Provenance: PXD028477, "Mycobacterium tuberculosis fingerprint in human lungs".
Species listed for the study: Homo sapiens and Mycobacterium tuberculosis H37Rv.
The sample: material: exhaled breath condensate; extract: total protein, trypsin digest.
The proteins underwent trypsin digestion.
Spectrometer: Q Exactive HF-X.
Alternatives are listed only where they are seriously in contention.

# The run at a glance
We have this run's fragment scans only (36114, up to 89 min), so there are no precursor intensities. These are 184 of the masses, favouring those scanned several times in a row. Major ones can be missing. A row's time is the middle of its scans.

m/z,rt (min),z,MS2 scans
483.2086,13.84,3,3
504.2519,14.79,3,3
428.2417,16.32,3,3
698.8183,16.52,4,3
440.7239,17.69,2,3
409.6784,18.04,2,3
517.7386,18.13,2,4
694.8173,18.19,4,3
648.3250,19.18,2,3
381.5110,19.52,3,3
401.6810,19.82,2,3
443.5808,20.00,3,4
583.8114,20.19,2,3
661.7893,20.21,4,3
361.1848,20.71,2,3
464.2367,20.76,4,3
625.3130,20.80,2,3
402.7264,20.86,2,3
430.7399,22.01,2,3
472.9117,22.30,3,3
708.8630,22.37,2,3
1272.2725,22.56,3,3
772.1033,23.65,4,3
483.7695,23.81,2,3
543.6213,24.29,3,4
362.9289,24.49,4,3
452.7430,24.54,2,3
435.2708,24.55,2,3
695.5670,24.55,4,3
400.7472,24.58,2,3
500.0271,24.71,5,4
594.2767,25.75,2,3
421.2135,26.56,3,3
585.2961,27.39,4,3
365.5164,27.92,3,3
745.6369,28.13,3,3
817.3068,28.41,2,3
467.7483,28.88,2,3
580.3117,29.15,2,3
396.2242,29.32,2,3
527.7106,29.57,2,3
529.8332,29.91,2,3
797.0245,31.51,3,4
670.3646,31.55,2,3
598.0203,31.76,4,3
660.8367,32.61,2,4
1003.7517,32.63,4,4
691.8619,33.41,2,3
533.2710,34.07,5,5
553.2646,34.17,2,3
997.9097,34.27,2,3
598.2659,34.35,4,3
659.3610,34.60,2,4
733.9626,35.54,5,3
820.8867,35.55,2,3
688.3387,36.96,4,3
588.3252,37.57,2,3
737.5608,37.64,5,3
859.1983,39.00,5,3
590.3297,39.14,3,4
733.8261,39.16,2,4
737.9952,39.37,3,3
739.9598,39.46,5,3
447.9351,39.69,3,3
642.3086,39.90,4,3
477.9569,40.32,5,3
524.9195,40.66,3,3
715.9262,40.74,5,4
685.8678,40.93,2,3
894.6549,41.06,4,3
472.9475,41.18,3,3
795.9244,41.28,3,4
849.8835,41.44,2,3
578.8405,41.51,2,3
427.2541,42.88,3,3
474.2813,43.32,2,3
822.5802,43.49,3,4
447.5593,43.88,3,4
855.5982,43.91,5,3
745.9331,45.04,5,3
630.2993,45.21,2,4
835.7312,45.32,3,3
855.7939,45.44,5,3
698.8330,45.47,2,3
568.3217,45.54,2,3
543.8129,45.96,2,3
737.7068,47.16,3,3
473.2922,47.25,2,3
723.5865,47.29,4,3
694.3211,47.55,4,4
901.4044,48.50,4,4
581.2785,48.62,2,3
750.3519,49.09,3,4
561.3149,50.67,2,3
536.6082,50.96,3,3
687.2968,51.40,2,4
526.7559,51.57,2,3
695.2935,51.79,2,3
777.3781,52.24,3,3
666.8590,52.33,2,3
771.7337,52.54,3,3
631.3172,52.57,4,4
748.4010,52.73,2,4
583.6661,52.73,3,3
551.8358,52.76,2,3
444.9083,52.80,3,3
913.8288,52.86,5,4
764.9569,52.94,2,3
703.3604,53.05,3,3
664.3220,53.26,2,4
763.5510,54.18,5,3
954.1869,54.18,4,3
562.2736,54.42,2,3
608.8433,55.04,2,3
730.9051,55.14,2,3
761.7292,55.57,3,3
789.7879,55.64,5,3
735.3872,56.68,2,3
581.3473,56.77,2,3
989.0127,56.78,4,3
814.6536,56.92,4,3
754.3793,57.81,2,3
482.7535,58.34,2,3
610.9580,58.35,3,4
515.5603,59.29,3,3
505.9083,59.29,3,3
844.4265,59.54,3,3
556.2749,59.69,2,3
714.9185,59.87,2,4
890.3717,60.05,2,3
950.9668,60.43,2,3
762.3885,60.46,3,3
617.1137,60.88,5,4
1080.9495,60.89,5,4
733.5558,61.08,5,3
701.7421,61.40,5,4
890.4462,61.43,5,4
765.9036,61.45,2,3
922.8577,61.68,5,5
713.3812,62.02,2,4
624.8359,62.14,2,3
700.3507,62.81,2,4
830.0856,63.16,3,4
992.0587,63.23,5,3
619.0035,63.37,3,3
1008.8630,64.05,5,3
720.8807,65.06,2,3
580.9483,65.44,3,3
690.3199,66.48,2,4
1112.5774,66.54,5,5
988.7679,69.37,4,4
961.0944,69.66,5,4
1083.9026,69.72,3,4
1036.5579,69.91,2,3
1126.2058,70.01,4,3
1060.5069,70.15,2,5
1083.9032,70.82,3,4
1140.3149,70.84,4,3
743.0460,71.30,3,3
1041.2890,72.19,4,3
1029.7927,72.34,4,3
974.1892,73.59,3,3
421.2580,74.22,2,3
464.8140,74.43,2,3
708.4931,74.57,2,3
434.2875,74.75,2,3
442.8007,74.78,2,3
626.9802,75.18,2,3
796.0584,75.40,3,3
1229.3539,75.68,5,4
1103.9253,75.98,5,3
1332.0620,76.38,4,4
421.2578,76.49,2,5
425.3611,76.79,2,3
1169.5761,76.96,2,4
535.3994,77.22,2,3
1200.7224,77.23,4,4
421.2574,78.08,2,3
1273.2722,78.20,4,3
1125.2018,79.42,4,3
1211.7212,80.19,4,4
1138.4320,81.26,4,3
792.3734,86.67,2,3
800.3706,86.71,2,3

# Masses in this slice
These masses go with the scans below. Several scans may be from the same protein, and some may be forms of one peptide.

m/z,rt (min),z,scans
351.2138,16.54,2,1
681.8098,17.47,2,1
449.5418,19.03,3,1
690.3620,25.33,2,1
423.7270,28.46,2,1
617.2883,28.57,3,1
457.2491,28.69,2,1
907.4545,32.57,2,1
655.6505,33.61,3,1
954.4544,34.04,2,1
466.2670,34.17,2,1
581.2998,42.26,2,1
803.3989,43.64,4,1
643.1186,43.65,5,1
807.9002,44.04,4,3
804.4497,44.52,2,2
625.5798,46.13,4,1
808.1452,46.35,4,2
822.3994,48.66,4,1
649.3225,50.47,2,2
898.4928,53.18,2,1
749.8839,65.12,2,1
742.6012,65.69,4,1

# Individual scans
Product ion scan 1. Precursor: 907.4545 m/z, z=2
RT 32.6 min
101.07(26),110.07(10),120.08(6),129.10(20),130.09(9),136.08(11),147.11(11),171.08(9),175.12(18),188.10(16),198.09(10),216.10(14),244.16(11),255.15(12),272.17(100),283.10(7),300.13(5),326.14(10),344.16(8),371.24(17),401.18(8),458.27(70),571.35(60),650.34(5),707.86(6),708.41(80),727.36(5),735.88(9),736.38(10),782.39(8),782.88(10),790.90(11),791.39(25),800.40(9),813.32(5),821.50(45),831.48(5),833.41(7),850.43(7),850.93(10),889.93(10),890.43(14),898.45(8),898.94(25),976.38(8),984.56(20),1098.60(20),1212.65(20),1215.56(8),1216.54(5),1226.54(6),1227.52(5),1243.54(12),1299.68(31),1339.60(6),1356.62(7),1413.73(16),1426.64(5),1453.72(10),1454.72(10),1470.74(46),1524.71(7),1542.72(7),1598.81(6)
Suggested sequence: NTQGNSNNYLHLSVPR [99%]
Matched peaks:
mz,ion
175.12,y1
272.17,y2
371.24,y3
458.27,y4
571.35,y5
708.41,y6
821.50,y7
984.56,y8
1098.60,y9
1212.65,y10
1299.68,y11
650.34,y11++
1413.73,y12
1470.74,y13
735.88,y13++
1598.81,y14
850.43,y15++
216.10,b2
344.16,b3
401.18,b4
1243.54,b11
1356.62,b12
1542.72,b14
255.15,y2-NH3
1453.72,y13-NH3
727.36,y13-NH3++
790.90,y14-H2O++
791.39,y14-NH3++
198.09,b2-H2O
326.14,b3-H2O
813.32,b8-NH3
976.38,b9-NH3
1339.60,b12-NH3
1426.64,b13-NH3
1524.71,b14-H2O
188.10,a2
1215.56,a11
898.45,precursor-H2O++
898.94,precursor-NH3++
300.13,int QGN
101.07,Imm-Q
110.07,Imm-H
136.08,Imm-Y
736.38,y13++ iso1
850.93,y15++ iso1
1454.72,y13-NH3 iso1

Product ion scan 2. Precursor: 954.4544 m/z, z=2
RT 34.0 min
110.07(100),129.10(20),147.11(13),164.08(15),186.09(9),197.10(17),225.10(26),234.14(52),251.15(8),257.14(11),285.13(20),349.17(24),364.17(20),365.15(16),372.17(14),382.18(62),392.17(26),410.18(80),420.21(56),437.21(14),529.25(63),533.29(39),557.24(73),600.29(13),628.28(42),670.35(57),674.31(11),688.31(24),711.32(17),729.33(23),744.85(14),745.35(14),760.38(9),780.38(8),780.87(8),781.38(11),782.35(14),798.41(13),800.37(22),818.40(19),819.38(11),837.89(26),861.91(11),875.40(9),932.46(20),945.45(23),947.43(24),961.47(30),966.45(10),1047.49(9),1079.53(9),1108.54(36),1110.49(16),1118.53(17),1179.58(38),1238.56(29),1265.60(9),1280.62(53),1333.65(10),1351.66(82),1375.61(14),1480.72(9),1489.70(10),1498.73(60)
Suggested sequence: ANSHFATAFYQHLADSK [99%]
Matched peaks:
mz,ion
147.11,y1
234.14,y2
349.17,y3
420.21,y4
533.29,y5
670.35,y6
798.41,y7
961.47,y8
1108.54,y9
1179.58,y10
1280.62,y11
1351.66,y12
1498.73,y13
818.40,y14++
861.91,y15++
186.09,b2
410.18,b4
557.24,b5
628.28,b6
729.33,b7
800.37,b8
947.43,b9
1110.49,b10
1238.56,b11
1375.61,b12
688.31,b12++
744.85,b13++
837.89,b15++
129.10,y1-H2O
781.38,y7-NH3
1333.65,y12-H2O
1480.72,y13-H2O
392.17,b4-H2O
711.32,b7-H2O
782.35,b8-H2O
382.18,a4
529.25,a5
600.29,a6
945.45,precursor-H2O++
197.10,int SH-CO
225.10,int SH
251.15,int HL
257.14,int HF-CO
285.13,int HF
372.17,int SHF
437.21,int HLAD
110.07,Imm-H
745.35,b13++ iso1

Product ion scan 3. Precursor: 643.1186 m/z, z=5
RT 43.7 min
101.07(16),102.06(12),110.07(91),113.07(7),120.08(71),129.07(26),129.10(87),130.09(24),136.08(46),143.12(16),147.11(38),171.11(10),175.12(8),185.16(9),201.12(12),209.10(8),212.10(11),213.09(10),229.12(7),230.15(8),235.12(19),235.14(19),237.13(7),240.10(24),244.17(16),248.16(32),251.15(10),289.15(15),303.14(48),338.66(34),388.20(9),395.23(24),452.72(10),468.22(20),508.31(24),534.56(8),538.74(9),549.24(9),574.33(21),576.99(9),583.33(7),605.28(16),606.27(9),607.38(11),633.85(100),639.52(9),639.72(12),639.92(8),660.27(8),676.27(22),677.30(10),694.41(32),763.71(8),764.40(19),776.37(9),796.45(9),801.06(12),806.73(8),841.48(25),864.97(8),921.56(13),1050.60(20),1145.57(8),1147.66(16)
Suggested sequence: [Gln->pyro-Glu]-QQTQHAVEGDC[Carbamidomethyl]DIHVLKQDGQFSVLFTK [90%]
Matched peaks:
mz,ion
147.11,y1
248.16,y2
395.23,y3
508.31,y4
607.38,y5
694.41,y6
841.48,y7
240.10,b2
606.27,b5
677.30,b6
776.37,b7
129.10,y1-H2O
130.09,y1-NH3
230.15,y2-H2O
796.45,y14-H2O++
864.97,y15-H2O++
1145.57,y20-NH3++
660.27,b6-NH3
212.10,a2
639.52,precursor-H2O^5
101.07,Imm-Q
102.06,Imm-E
110.07,Imm-H
120.08,Imm-F
639.72,precursor-H2O^5 iso1
639.92,precursor-H2O^5 iso2

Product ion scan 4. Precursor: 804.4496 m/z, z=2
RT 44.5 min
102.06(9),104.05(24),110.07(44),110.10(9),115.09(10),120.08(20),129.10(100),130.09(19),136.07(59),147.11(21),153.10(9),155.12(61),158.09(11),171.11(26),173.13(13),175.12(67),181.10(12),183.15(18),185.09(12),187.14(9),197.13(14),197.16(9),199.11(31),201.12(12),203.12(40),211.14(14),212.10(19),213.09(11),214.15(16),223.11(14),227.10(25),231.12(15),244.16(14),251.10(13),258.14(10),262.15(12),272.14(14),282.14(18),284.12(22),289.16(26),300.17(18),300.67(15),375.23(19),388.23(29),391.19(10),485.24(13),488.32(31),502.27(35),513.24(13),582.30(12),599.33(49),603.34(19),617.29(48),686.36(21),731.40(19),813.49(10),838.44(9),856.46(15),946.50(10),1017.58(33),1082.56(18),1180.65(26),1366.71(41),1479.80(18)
Suggested sequence: KLGEYGFQNALIVR [90%]
Matched peaks:
mz,ion
175.12,y1
813.49,y7
1017.58,y9
1180.65,y10
1366.71,y12
1479.80,y13
158.09,y1-NH3
102.06,Imm-E
120.08,Imm-F
136.07,Imm-Y

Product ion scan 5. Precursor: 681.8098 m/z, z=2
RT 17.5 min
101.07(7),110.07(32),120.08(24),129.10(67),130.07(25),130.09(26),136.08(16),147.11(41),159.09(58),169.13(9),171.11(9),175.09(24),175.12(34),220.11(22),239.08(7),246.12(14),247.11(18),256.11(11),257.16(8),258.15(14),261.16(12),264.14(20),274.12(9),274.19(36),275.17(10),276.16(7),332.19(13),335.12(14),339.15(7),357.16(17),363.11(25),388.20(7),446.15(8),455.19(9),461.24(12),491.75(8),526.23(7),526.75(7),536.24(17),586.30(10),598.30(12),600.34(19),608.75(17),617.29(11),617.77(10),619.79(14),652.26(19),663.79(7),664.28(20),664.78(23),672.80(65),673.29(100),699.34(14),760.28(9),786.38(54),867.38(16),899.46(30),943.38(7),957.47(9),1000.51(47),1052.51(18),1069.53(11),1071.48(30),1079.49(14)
Suggested sequence: W[Oxidation]C[Carbamidomethyl]TISTHEANK [90%]
Matched peaks:
mz,ion
147.11,y1
261.16,y2
332.19,y3
461.24,y4
598.30,y5
699.34,y6
786.38,y7
899.46,y8
1000.51,y9
363.11,b2
664.28,b5
129.10,y1-H2O
130.09,y1-NH3
491.75,y9-H2O++
446.15,b3-H2O
175.09,a1
335.12,a2
672.80,precursor-H2O++
455.19,int STHE
110.07,Imm-H
159.09,Imm-W

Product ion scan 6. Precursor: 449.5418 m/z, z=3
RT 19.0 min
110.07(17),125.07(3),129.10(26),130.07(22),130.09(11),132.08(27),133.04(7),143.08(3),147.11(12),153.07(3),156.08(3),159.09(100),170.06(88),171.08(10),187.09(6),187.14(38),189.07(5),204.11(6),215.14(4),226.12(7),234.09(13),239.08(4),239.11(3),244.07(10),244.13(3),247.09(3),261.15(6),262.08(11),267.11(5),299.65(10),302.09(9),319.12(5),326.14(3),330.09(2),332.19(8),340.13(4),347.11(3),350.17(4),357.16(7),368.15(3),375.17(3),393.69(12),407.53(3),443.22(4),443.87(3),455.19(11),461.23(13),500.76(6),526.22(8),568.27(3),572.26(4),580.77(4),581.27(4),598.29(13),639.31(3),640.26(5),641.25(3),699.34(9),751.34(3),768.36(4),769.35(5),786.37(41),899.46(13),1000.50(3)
Compared with scan 5, the neutral mass is about 16.00 Da lighter. Recurring here: scan 5's y2, y3, y4, y5, y6, y7, y8 and y9. Moved by the same mass: that scan's b2 to 347.11.
Suggested sequence: WC[Carbamidomethyl]TISTHEANK [99%]
Matched peaks:
mz,ion
147.11,y1
261.15,y2
332.19,y3
461.23,y4
598.29,y5
299.65,y5++
699.34,y6
350.17,y6++
786.37,y7
393.69,y7++
899.46,y8
1000.50,y9
500.76,y9++
580.77,y10++
347.11,b2
129.10,y1-H2O
130.09,y1-NH3
244.13,y2-NH3
443.22,y4-H2O
581.27,y5-NH3
768.36,y7-H2O
769.35,y7-NH3
572.26,y10-NH3++
319.12,a2
443.87,precursor-NH3+++
187.14,int TI-CO
215.14,int TI
234.09,int C[Carbamidomethyl]T-CO
239.11,int TH
244.07,int C[Carbamidomethyl]T-H2O
262.08,int C[Carbamidomethyl]T
267.11,int HE
326.14,int STH
357.16,int C[Carbamidomethyl]TI-H2O
368.15,int THE
375.17,int C[Carbamidomethyl]TI
455.19,int STHE
110.07,Imm-H
133.04,Imm-C(cam)
159.09,Imm-W

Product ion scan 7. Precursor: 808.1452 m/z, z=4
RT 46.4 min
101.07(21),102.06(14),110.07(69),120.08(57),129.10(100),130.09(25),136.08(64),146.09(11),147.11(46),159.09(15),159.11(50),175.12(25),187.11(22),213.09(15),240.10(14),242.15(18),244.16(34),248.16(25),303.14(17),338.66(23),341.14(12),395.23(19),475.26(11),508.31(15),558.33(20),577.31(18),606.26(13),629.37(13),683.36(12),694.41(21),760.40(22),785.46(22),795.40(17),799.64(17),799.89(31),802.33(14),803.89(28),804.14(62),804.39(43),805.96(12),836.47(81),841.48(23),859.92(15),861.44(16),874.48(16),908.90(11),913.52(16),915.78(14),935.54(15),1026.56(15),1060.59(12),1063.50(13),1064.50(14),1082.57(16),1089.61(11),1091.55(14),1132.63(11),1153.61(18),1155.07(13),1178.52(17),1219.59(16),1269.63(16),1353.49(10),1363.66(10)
Suggested sequence: QQTQ[Deamidated]HAVEGDC[Carbamidomethyl]DIHVLKQDGQFSVLFTK [25%]; alternatively QQTQHAVEGDC[Carbamidomethyl]DIHVLKQ[Deamidated]DGQFSVLFTK [20%]; alternatively QQ[Deamidated]TQHAVEGDC[Carbamidomethyl]DIHVLKQDGQFSVLFTK [15%]; alternatively QQTQHAVEGDC[Carbamidomethyl]DIHVLKQDGQFSVLFTK via the M+1 peak [10%]; alternatively none of these [30%]
Matched peaks (best match):
mz,ion
147.11,y1
248.16,y2
395.23,y3
508.31,y4
694.41,y6
841.48,y7
1026.56,y9
1269.63,y11
129.10,y1-H2O
130.09,y1-NH3
1363.66,y24-NH3++
240.10,b2-NH3
341.14,b3-NH3
606.26,b5-H2O
1353.49,b12-NH3
802.33,b14-NH3++
101.07,a1
803.89,precursor-NH3++++
102.06,Imm-E
110.07,Imm-H
120.08,Imm-F
804.14,precursor-NH3++++ iso1
804.39,precursor-NH3++++ iso2

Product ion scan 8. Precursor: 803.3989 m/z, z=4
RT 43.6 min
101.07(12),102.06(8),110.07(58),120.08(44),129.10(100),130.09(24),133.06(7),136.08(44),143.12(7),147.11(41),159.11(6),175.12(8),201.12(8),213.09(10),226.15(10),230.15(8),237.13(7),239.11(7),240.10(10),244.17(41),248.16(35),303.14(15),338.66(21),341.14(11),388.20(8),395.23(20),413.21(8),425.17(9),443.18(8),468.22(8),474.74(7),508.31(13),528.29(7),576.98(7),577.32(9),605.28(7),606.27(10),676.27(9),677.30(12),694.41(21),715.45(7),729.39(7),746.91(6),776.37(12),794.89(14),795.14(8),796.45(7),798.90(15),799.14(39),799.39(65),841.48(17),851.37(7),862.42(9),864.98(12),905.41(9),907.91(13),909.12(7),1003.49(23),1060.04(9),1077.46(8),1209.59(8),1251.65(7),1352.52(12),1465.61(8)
Suggested sequence: QQTQHAVEGDC[Carbamidomethyl]DIHVLKQD[Dehydrated]GQFSVLFTK [35%]; alternatively none of these [65%]
Matched peaks:
mz,ion
147.11,y1
248.16,y2
395.23,y3
508.31,y4
694.41,y6
841.48,y7
1251.65,y11
746.91,y13++
796.45,y14++
864.98,y15++
576.98,y15+++
1209.59,y21++
909.12,y24+++
129.10,y1-H2O
130.09,y1-NH3
230.15,y2-H2O
239.11,b2-H2O
240.10,b2-NH3
341.14,b3-NH3
468.22,b4-H2O
605.28,b5-H2O
606.27,b5-NH3
303.14,b5-H2O++
677.30,b6-NH3
338.66,b6-H2O++
776.37,b7-NH3
388.20,b7-H2O++
905.41,b8-NH3
1077.46,b10-NH3
1352.52,b12-NH3
676.27,b12-H2O++
1465.61,b13-NH3
851.37,b15-NH3++
907.91,b16-NH3++
101.07,a1
798.90,precursor-H2O++++
799.14,precursor-NH3++++
237.13,int HV
102.06,Imm-E
110.07,Imm-H
120.08,Imm-F
577.32,y15+++ iso1
799.39,precursor-NH3++++ iso1

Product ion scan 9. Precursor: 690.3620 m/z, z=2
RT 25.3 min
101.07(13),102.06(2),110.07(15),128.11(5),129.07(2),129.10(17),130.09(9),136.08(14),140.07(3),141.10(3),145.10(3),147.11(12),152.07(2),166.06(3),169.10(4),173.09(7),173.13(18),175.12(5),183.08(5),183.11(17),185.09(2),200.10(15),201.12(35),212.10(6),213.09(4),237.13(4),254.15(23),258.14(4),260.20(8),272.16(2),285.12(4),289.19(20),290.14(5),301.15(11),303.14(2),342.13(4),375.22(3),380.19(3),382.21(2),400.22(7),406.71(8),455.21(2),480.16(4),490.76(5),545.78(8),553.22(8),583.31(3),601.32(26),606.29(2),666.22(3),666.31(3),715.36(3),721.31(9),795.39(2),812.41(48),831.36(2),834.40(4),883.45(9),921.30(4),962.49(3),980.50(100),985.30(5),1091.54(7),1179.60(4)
Suggested sequence: VTAQPAPNPEDLK [99%]
Matched peaks:
mz,ion
147.11,y1
260.20,y2
375.22,y3
601.32,y5
715.36,y6
812.41,y7
406.71,y7++
883.45,y8
980.50,y9
490.76,y9++
1179.60,y11
201.12,b2
272.16,b3
400.22,b4
129.10,y1-H2O
130.09,y1-NH3
583.31,y5-H2O
795.39,y7-NH3
962.49,y9-H2O
1091.54,y10-NH3
545.78,y10-H2O++
183.11,b2-H2O
254.15,b3-H2O
382.21,b4-H2O
173.13,a2
141.10,int PA-CO
145.10,int TA-CO
169.10,int PA
173.09,int TA
200.10,int AQ
212.10,int PN
301.15,int TAQ
342.13,int PED
380.19,int PAPN
455.21,int PEDL
553.22,int PNPED
606.29,int PAPNPE
666.31,int PNPEDL
101.07,Imm-Q
102.06,Imm-E

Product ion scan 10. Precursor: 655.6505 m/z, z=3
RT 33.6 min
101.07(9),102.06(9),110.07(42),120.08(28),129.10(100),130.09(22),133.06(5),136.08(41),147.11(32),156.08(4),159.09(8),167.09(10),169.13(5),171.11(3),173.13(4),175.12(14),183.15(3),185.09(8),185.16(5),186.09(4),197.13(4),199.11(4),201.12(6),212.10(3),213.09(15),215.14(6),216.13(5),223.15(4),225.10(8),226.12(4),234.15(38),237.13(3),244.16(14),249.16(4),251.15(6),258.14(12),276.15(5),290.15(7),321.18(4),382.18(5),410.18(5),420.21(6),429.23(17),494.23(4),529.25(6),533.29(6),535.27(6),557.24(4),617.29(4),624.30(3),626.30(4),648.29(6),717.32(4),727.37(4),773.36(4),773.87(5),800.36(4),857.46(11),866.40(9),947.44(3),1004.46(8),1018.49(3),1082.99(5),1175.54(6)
Relative to scan 2, the neutral mass is about 57.04 Da heavier. The peaks in common include that scan's b4, b5, b8, b9, y1, y2, y4 and y5. Moved by the same mass, divided by the ion's charge: scan 2's b13++ to 773.36, b15++ to 866.40, y6 to 727.37, y8 to 1018.49.
Suggested sequence: ANSHFATAFYQH[Carbamidomethyl]LADSK [75%]; alternatively none of these [25%]
Matched peaks:
mz,ion
147.11,y1
234.15,y2
420.21,y4
533.29,y5
727.37,y6
1018.49,y8
186.09,b2
410.18,b4
557.24,b5
800.36,b8
947.44,b9
773.36,b13++
866.40,b15++
129.10,y1-H2O
130.09,y1-NH3
216.13,y2-H2O
258.14,y5-H2O++
382.18,a4
529.25,a5
225.10,int SH
494.23,int H[Carbamidomethyl]LAD
101.07,Imm-Q
110.07,Imm-H
120.08,Imm-F
136.08,Imm-Y
773.87,b13++ iso1

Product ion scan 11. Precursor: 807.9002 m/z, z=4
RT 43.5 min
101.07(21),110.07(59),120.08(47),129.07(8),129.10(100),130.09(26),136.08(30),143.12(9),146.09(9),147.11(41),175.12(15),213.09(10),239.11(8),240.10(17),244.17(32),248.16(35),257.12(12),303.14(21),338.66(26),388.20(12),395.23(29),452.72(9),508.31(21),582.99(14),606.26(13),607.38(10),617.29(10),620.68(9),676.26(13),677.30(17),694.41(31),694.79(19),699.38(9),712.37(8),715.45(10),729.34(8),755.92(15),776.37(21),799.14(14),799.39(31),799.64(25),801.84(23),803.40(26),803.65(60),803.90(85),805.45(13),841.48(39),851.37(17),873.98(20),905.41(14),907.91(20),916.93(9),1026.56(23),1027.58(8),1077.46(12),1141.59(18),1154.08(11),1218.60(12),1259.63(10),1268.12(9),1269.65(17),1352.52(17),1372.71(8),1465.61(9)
Compared with scan 3, this peptide measures about 17.02 Da heavier. Shared peaks include that scan's y1, y2, y3, y4, y5, y6 and y7.
Suggested sequence: QQTQHAVEGDC[Carbamidomethyl]DIHVLKQDGQFSVLFTK [99%]
Matched peaks:
mz,ion
147.11,y1
248.16,y2
395.23,y3
508.31,y4
607.38,y5
694.41,y6
841.48,y7
1026.56,y9
1141.59,y10
1269.65,y11
699.38,y12++
755.92,y13++
805.45,y14++
873.98,y15++
582.99,y15+++
620.68,y16+++
712.37,y18+++
1154.08,y20++
1218.60,y21++
1268.12,y22++
257.12,b2
129.10,y1-H2O
130.09,y1-NH3
1259.63,y22-NH3++
239.11,b2-H2O
240.10,b2-NH3
606.26,b5-NH3
303.14,b5-H2O++
677.30,b6-NH3
338.66,b6-H2O++
776.37,b7-NH3
388.20,b7-H2O++
905.41,b8-NH3
452.72,b8-H2O++
1077.46,b10-NH3
1352.52,b12-NH3
1465.61,b13-NH3
801.84,b14-NH3++
851.37,b15-NH3++
907.91,b16-NH3++
101.07,a1
803.40,precursor-H2O++++
803.65,precursor-NH3++++
110.07,Imm-H
120.08,Imm-F
803.90,precursor-NH3++++ iso1

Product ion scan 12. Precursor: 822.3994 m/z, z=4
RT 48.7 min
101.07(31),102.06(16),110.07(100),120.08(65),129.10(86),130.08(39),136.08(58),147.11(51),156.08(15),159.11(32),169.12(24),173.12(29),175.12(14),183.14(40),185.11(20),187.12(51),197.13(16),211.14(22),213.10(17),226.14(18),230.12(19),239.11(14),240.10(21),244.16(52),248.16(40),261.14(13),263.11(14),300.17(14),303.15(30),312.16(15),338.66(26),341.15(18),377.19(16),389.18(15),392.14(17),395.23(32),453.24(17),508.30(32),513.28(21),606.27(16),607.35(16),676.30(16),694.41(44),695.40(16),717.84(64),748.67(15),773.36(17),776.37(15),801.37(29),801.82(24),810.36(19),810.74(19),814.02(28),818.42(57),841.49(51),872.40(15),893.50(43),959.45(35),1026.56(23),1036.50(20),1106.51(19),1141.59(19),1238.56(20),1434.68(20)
Suggested sequence: QQTQHAVEGDC[Carbamidomethyl]DIHVLK[Carboxymethyl]QDGQFSVLFTK [35%]; alternatively none of these [65%]
Matched peaks:
mz,ion
395.23,y3
508.30,y4
694.41,y6
841.49,y7
1026.56,y9
1141.59,y10
810.36,b14++
773.36,b20+++
130.08,y1-NH3
239.11,b2-H2O
341.15,b3-NH3
606.27,b5-NH3
303.15,b5-H2O++
338.66,b6-H2O++
776.37,b7-NH3
801.82,b14-NH3++
102.06,Imm-E
110.07,Imm-H
120.08,Imm-F

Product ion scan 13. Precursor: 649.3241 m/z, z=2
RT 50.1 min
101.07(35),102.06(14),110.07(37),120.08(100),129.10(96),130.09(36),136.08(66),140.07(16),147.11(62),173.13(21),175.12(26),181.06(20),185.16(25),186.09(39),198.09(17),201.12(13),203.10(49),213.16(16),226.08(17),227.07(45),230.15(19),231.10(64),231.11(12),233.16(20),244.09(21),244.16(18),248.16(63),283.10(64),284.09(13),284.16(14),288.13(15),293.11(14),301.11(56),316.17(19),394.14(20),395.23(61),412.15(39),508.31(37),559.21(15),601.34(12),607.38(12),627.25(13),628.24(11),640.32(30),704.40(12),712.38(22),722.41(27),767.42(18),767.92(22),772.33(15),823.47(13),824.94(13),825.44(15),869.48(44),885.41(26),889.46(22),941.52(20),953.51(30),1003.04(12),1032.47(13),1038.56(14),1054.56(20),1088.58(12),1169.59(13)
Against scan 11, the neutral mass is about 1930.94 Da lighter. Shared peaks include that scan's y1, y2, y3, y4 and y5.
Suggested sequence: QDGQFS[Formyl]VLFTK [90%]
Matched peaks:
mz,ion
147.11,y1
248.16,y2
395.23,y3
508.31,y4
607.38,y5
722.41,y6
869.48,y7
1054.56,y9
1169.59,y10
244.09,b2
301.11,b3
129.10,y1-H2O
130.09,y1-NH3
230.15,y2-H2O
704.40,y6-H2O
226.08,b2-H2O
227.07,b2-NH3
283.10,b3-H2O
284.09,b3-NH3
412.15,b4-NH3
559.21,b5-NH3
772.33,b7-H2O
885.41,b8-H2O
1032.47,b9-H2O
101.07,a1
640.32,precursor-H2O++
185.16,int VL-CO
186.09,int GQ
213.16,int VL
120.08,Imm-F

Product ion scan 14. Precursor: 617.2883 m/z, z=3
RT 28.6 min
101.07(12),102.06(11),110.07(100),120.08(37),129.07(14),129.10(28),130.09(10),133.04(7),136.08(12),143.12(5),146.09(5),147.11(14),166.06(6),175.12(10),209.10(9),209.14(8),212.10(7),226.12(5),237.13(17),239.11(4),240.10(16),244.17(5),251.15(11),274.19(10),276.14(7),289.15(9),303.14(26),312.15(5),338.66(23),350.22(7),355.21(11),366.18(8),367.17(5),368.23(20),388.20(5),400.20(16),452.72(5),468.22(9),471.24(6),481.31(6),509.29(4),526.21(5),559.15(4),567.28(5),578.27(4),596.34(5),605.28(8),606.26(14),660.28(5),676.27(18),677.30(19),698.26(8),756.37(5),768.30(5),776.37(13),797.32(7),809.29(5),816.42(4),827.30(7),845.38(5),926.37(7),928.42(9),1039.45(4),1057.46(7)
Suggested sequence: QQTQHAVEGDC[Carbamidomethyl]DIHVL [90%]
Matched peaks:
mz,ion
368.23,y3
481.31,y4
596.34,y5
756.37,y6
928.42,y8
1057.46,y9
312.15,b5++
350.22,y3-H2O
1039.45,y9-H2O
239.11,b2-H2O
240.10,b2-NH3
468.22,b4-H2O
605.28,b5-H2O
606.26,b5-NH3
303.14,b5-H2O++
677.30,b6-NH3
338.66,b6-H2O++
776.37,b7-NH3
388.20,b7-H2O++
452.72,b8-H2O++
676.27,b12-H2O++
101.07,a1
209.10,int HA
209.14,int HV-CO
237.13,int HV
251.15,int IH
366.18,int DIH
367.17,int TQH
526.21,int C[Carbamidomethyl]DIH
102.06,Imm-E
110.07,Imm-H
133.04,Imm-C(cam)

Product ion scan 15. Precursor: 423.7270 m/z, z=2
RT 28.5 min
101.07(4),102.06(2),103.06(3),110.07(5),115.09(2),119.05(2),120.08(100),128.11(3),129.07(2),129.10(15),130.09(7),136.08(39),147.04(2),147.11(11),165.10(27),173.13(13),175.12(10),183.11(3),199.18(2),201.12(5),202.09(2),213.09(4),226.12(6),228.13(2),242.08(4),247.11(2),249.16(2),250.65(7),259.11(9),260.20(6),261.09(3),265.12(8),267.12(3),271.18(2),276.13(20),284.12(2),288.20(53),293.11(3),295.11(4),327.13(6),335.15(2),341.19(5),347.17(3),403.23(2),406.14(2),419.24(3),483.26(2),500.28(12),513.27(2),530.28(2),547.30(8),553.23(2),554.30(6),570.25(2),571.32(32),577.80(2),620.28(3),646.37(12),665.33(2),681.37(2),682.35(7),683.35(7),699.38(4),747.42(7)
Suggested sequence: FQAPDLR [99%]
From: Alpha-2-antiplasmin (SERPINF2, P08697)
Matched peaks:
mz,ion
175.12,y1
288.20,y2
403.23,y3
500.28,y4
250.65,y4++
571.32,y5
699.38,y6
276.13,b2
347.17,b3
271.18,y2-NH3
483.26,y4-NH3
681.37,y6-H2O
682.35,y6-NH3
341.19,y6-H2O++
259.11,b2-NH3
213.09,int PD
284.12,int APD
101.07,Imm-Q
120.08,Imm-F

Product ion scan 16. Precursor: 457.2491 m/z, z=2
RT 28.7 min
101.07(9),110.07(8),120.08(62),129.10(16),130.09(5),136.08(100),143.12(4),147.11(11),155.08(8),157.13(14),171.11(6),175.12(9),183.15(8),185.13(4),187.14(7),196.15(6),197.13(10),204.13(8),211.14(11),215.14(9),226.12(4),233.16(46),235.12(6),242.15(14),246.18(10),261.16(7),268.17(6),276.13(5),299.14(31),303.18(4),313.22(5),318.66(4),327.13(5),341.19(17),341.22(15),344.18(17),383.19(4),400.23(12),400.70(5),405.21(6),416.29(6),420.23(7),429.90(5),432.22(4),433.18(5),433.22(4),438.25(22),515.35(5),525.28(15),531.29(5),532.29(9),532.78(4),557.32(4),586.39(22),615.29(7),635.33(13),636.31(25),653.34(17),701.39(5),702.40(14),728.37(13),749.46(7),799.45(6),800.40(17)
Suggested sequence: LFQSPHGK [99%]
Matched peaks:
mz,ion
147.11,y1
204.13,y2
341.19,y3
438.25,y4
525.28,y5
653.34,y6
800.40,y7
400.70,y7++
261.16,b2
129.10,y1-H2O
130.09,y1-NH3
420.23,y4-H2O
635.33,y6-H2O
636.31,y6-NH3
318.66,y6-NH3++
233.16,a2
101.07,Imm-Q
110.07,Imm-H
120.08,Imm-F

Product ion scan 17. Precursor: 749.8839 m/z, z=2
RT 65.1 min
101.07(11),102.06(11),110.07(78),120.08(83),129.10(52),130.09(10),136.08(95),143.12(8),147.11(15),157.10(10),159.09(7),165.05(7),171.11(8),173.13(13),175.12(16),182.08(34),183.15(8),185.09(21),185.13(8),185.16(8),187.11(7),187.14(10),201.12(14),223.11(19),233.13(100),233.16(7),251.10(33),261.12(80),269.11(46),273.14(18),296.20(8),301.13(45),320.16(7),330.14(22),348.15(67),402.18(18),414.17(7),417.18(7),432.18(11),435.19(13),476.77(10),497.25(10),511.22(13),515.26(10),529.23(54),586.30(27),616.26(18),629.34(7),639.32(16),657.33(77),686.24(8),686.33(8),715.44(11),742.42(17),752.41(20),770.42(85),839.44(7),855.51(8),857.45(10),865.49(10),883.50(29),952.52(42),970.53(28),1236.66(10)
Suggested sequence: HYTIAALLSPYSY [99%]
Matched peaks:
mz,ion
182.08,y1
269.11,y2
432.18,y3
529.23,y4
616.26,y5
301.13,b2
402.18,b3
515.26,b4
586.30,b5
657.33,b6
770.42,b7
883.50,b8
970.53,b9
251.10,y2-H2O
414.17,y3-H2O
511.22,y4-H2O
497.25,b4-H2O
639.32,b6-H2O
752.41,b7-H2O
865.49,b8-H2O
952.52,b9-H2O
476.77,b9-H2O++
273.14,a2
629.34,a6
742.42,a7
855.51,a8
157.10,int SP-CO
173.13,int LS-CO
185.09,int SP
185.13,int IA
201.12,int LS
233.13,int PY-CO
261.12,int PY
330.14,int SPY-H2O
348.15,int SPY
435.19,int SPYS
110.07,Imm-H
136.08,Imm-Y

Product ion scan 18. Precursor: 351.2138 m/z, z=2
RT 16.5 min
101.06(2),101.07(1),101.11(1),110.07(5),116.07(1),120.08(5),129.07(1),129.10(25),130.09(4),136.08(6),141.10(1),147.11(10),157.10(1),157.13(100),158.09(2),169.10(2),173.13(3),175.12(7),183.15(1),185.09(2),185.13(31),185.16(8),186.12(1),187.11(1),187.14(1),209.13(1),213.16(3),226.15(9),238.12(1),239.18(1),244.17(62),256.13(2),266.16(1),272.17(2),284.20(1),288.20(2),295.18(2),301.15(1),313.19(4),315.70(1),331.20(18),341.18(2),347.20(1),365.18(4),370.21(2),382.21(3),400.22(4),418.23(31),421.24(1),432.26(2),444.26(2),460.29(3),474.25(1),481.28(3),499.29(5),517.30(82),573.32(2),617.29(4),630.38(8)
Suggested sequence: ALVSSPK [99%]
Matched peaks:
mz,ion
147.11,y1
244.17,y2
331.20,y3
418.23,y4
517.30,y5
630.38,y6
315.70,y6++
185.13,b2
284.20,b3
129.10,y1-H2O
130.09,y1-NH3
226.15,y2-H2O
313.19,y3-H2O
400.22,y4-H2O
499.29,y5-H2O
157.13,a2
157.10,int SP-CO
169.10,int VS-H2O
185.09,int SP
185.16,int LV-CO
187.11,int VS
213.16,int LV
101.11,Imm-K

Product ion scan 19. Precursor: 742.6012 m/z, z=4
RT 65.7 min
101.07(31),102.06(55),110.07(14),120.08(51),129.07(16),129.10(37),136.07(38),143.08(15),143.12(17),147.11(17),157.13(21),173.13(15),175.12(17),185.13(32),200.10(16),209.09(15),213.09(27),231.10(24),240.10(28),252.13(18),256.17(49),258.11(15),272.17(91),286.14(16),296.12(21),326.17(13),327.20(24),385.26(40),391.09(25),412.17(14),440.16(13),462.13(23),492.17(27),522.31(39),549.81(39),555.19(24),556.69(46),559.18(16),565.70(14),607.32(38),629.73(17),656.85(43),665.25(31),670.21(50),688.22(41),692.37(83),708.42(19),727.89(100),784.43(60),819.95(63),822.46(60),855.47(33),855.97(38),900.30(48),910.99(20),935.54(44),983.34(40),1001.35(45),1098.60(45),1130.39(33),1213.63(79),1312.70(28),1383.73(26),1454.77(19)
Suggested sequence: EPAC[Carbamidomethyl]DDPDTEQAALAAVDYINK[Carboxymethyl]HLPR [75%]; alternatively none of these [25%]
Matched peaks:
mz,ion
175.12,y1
272.17,y2
385.26,y3
522.31,y4
708.42,y5
822.46,y6
935.54,y7
1098.60,y8
549.81,y8++
1213.63,y9
607.32,y9++
1312.70,y10
656.85,y10++
1383.73,y11
692.37,y11++
1454.77,y12
727.89,y12++
784.43,y13++
819.95,y14++
855.47,y15++
688.22,b6
900.30,b8
1001.35,b9
1130.39,b10
910.99,y16-NH3++
209.09,b2-H2O
440.16,b4-H2O
555.19,b5-H2O
670.21,b6-H2O
983.34,b9-H2O
102.06,a1
143.08,int AA
157.13,int AL-CO
185.13,int AL
200.10,int QA
213.09,int DP
231.10,int TE
240.10,int EQ-H2O
256.17,int AAL
258.11,int EQ
286.14,int AVD
327.20,int AALA
391.09,int C[Carbamidomethyl]DD
462.13,int AC[Carbamidomethyl]DD
559.18,int PAC[Carbamidomethyl]DD
101.07,Imm-Q
110.07,Imm-H
136.07,Imm-Y
855.97,y15++ iso1

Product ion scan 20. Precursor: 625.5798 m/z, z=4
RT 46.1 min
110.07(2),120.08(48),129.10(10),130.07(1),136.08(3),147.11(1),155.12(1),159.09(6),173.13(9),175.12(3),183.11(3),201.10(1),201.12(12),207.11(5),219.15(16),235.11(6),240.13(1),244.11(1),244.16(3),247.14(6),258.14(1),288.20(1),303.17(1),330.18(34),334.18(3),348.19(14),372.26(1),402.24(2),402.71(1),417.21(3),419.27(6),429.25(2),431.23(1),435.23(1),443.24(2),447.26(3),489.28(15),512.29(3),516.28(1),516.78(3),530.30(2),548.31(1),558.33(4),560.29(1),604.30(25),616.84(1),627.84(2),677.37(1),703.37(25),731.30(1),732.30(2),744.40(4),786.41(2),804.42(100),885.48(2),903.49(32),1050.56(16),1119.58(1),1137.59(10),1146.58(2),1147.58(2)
Suggested sequence: LKEGAHYLVWGVSSDLWGEKPK [90%]
Matched peaks:
mz,ion
147.11,y1
244.16,y2
372.26,y3
558.33,y5
744.40,y6
429.25,y7++
1146.58,y10
627.84,b11++
677.37,b12++
129.10,y1-H2O
1119.58,b20-H2O++
110.07,Imm-H
136.08,Imm-Y
159.09,Imm-W
1147.58,y10 iso1
Probable co-eluting peptide: LSFVTVDSNLR (2+), giving y1 175.12, b2 201.12, y2 288.20, b3 348.19, y3 402.24, b4 447.26, y4 489.28, b5 548.31, y5 604.30, y6 703.37, y7 804.42, y8 903.49, y9 1050.56, y10 1137.59

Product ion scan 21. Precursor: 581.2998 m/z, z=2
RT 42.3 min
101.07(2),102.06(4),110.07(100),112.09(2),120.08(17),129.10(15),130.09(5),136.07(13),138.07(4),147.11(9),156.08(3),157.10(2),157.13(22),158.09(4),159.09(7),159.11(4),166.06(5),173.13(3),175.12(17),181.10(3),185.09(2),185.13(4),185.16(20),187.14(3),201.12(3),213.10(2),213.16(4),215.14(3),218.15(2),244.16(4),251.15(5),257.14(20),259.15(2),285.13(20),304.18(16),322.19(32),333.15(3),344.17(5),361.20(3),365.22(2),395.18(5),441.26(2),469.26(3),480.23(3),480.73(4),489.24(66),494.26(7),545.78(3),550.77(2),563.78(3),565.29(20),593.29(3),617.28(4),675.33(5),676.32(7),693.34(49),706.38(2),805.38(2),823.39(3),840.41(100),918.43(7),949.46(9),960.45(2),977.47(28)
Suggested sequence: AIHFQGFWR [99%]
From: Alpha-2-antiplasmin (SERPINF2, P08697)
Matched peaks:
mz,ion
175.12,y1
361.20,y2
565.29,y4
693.34,y5
840.41,y6
977.47,y7
489.24,y7++
545.78,y8++
185.13,b2
322.19,b3
469.26,b4
158.09,y1-NH3
344.17,y2-NH3
676.32,y5-NH3
823.39,y6-NH3
960.45,y7-NH3
480.73,y7-NH3++
304.18,b3-H2O
157.13,a2
441.26,a4
251.15,int IH
257.14,int HF-CO
285.13,int HF
333.15,int FQG
101.07,Imm-Q
110.07,Imm-H
112.09,Imm-R-NH3
120.08,Imm-F
159.09,Imm-W

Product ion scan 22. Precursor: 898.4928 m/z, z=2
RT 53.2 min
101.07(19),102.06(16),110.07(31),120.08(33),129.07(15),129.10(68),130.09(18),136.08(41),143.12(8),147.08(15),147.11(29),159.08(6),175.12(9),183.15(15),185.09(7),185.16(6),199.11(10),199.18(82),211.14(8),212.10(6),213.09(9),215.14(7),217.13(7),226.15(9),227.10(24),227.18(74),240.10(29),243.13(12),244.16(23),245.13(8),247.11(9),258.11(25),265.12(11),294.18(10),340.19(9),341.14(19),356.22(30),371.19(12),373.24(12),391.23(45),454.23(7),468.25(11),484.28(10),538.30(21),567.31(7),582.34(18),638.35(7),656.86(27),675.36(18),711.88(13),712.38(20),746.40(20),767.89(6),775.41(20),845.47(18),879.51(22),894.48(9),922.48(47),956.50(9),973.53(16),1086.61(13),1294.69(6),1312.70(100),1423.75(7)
Suggested sequence: LLEQPEIQVAHFPFK [99%]
From: Alpha-2-antiplasmin (SERPINF2, P08697)
Matched peaks:
mz,ion
147.11,y1
294.18,y2
391.23,y3
538.30,y4
675.36,y5
746.40,y6
845.47,y7
973.53,y8
1086.61,y9
1312.70,y11
656.86,y11++
227.18,b2
356.22,b3
484.28,b4
129.10,y1-H2O
130.09,y1-NH3
956.50,y8-NH3
1294.69,y11-H2O
1423.75,y12-NH3
711.88,y12-H2O++
712.38,y12-NH3++
199.18,a2
199.11,int PE-CO
215.14,int LE-CO
217.13,int FP-CO
227.10,int PE
240.10,int EQ-H2O
243.13,int LE
245.13,int FP
258.11,int EQ
340.19,int PEI
371.19,int LEQ
468.25,int LEQP
567.31,int PEIQV
638.35,int PEIQVA
101.07,Imm-Q
102.06,Imm-E
110.07,Imm-H
120.08,Imm-F

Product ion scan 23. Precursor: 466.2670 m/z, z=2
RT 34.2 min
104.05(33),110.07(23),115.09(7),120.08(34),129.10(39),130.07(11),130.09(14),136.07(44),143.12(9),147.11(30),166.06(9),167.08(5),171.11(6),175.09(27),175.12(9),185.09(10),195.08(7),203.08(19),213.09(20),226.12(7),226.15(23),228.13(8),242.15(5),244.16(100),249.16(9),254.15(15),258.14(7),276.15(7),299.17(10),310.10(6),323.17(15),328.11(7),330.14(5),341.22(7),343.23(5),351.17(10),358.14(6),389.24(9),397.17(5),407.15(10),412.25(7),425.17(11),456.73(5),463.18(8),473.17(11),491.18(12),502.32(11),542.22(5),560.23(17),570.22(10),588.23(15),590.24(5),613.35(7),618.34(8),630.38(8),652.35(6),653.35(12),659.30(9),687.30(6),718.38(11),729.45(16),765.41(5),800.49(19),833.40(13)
Suggested sequence: MAVQLLEK [99%]
Matched peaks:
mz,ion
147.11,y1
276.15,y2
389.24,y3
502.32,y4
630.38,y5
729.45,y6
800.49,y7
203.08,b2
129.10,y1-H2O
130.09,y1-NH3
258.14,y2-H2O
613.35,y5-NH3
175.09,a2
299.17,int AVQ
341.22,int VQL
412.25,int AVQL
104.05,Imm-M

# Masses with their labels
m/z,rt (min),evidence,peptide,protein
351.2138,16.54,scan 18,ALVSSPK,-
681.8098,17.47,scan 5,W[Oxidation]C[Carbamidomethyl]TISTHEANK,-
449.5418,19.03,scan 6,WC[Carbamidomethyl]TISTHEANK,-
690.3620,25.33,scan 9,VTAQPAPNPEDLK,-
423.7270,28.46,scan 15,FQAPDLR,SERPINF2
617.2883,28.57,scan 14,QQTQHAVEGDC[Carbamidomethyl]DIHVL,-
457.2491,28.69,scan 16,LFQSPHGK,-
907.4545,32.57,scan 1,NTQGNSNNYLHLSVPR,-
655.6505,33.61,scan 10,ANSHFATAFYQH[Carbamidomethyl]LADSK (uncertain),-
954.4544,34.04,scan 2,ANSHFATAFYQHLADSK,-
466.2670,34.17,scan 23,MAVQLLEK,-
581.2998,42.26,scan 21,AIHFQGFWR,SERPINF2
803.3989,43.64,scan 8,QQTQHAVEGDC[Carbamidomethyl]DIHVLKQD[Dehydrated]GQFSVLFTK (only a guess),-
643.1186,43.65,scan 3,[Gln->pyro-Glu]-QQTQHAVEGDC[Carbamidomethyl]DIHVLKQDGQFSVLFTK,-
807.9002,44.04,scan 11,QQTQHAVEGDC[Carbamidomethyl]DIHVLKQDGQFSVLFTK,-
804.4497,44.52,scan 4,KLGEYGFQNALIVR,-
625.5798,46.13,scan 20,LKEGAHYLVWGVSSDLWGEKPK,-
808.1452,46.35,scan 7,QQTQ[Deamidated]HAVEGDC[Carbamidomethyl]DIHVLKQDGQFSVLFTK (only a guess),-
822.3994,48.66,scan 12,QQTQHAVEGDC[Carbamidomethyl]DIHVLK[Carboxymethyl]QDGQFSVLFTK (only a guess),-
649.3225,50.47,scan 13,QDGQFS[Formyl]VLFTK,-
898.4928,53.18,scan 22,LLEQPEIQVAHFPFK,SERPINF2
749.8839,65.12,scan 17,HYTIAALLSPYSY,-
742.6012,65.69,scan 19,EPAC[Carbamidomethyl]DDPDTEQAALAAVDYINK[Carboxymethyl]HLPR (uncertain),-

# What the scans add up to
- Scans 15, 21 and 22: 3 peptides of Alpha-2-antiplasmin (SERPINF2, P08697). These scans cover residues 234-242, 279-293 and 360-366 of its 491 residues.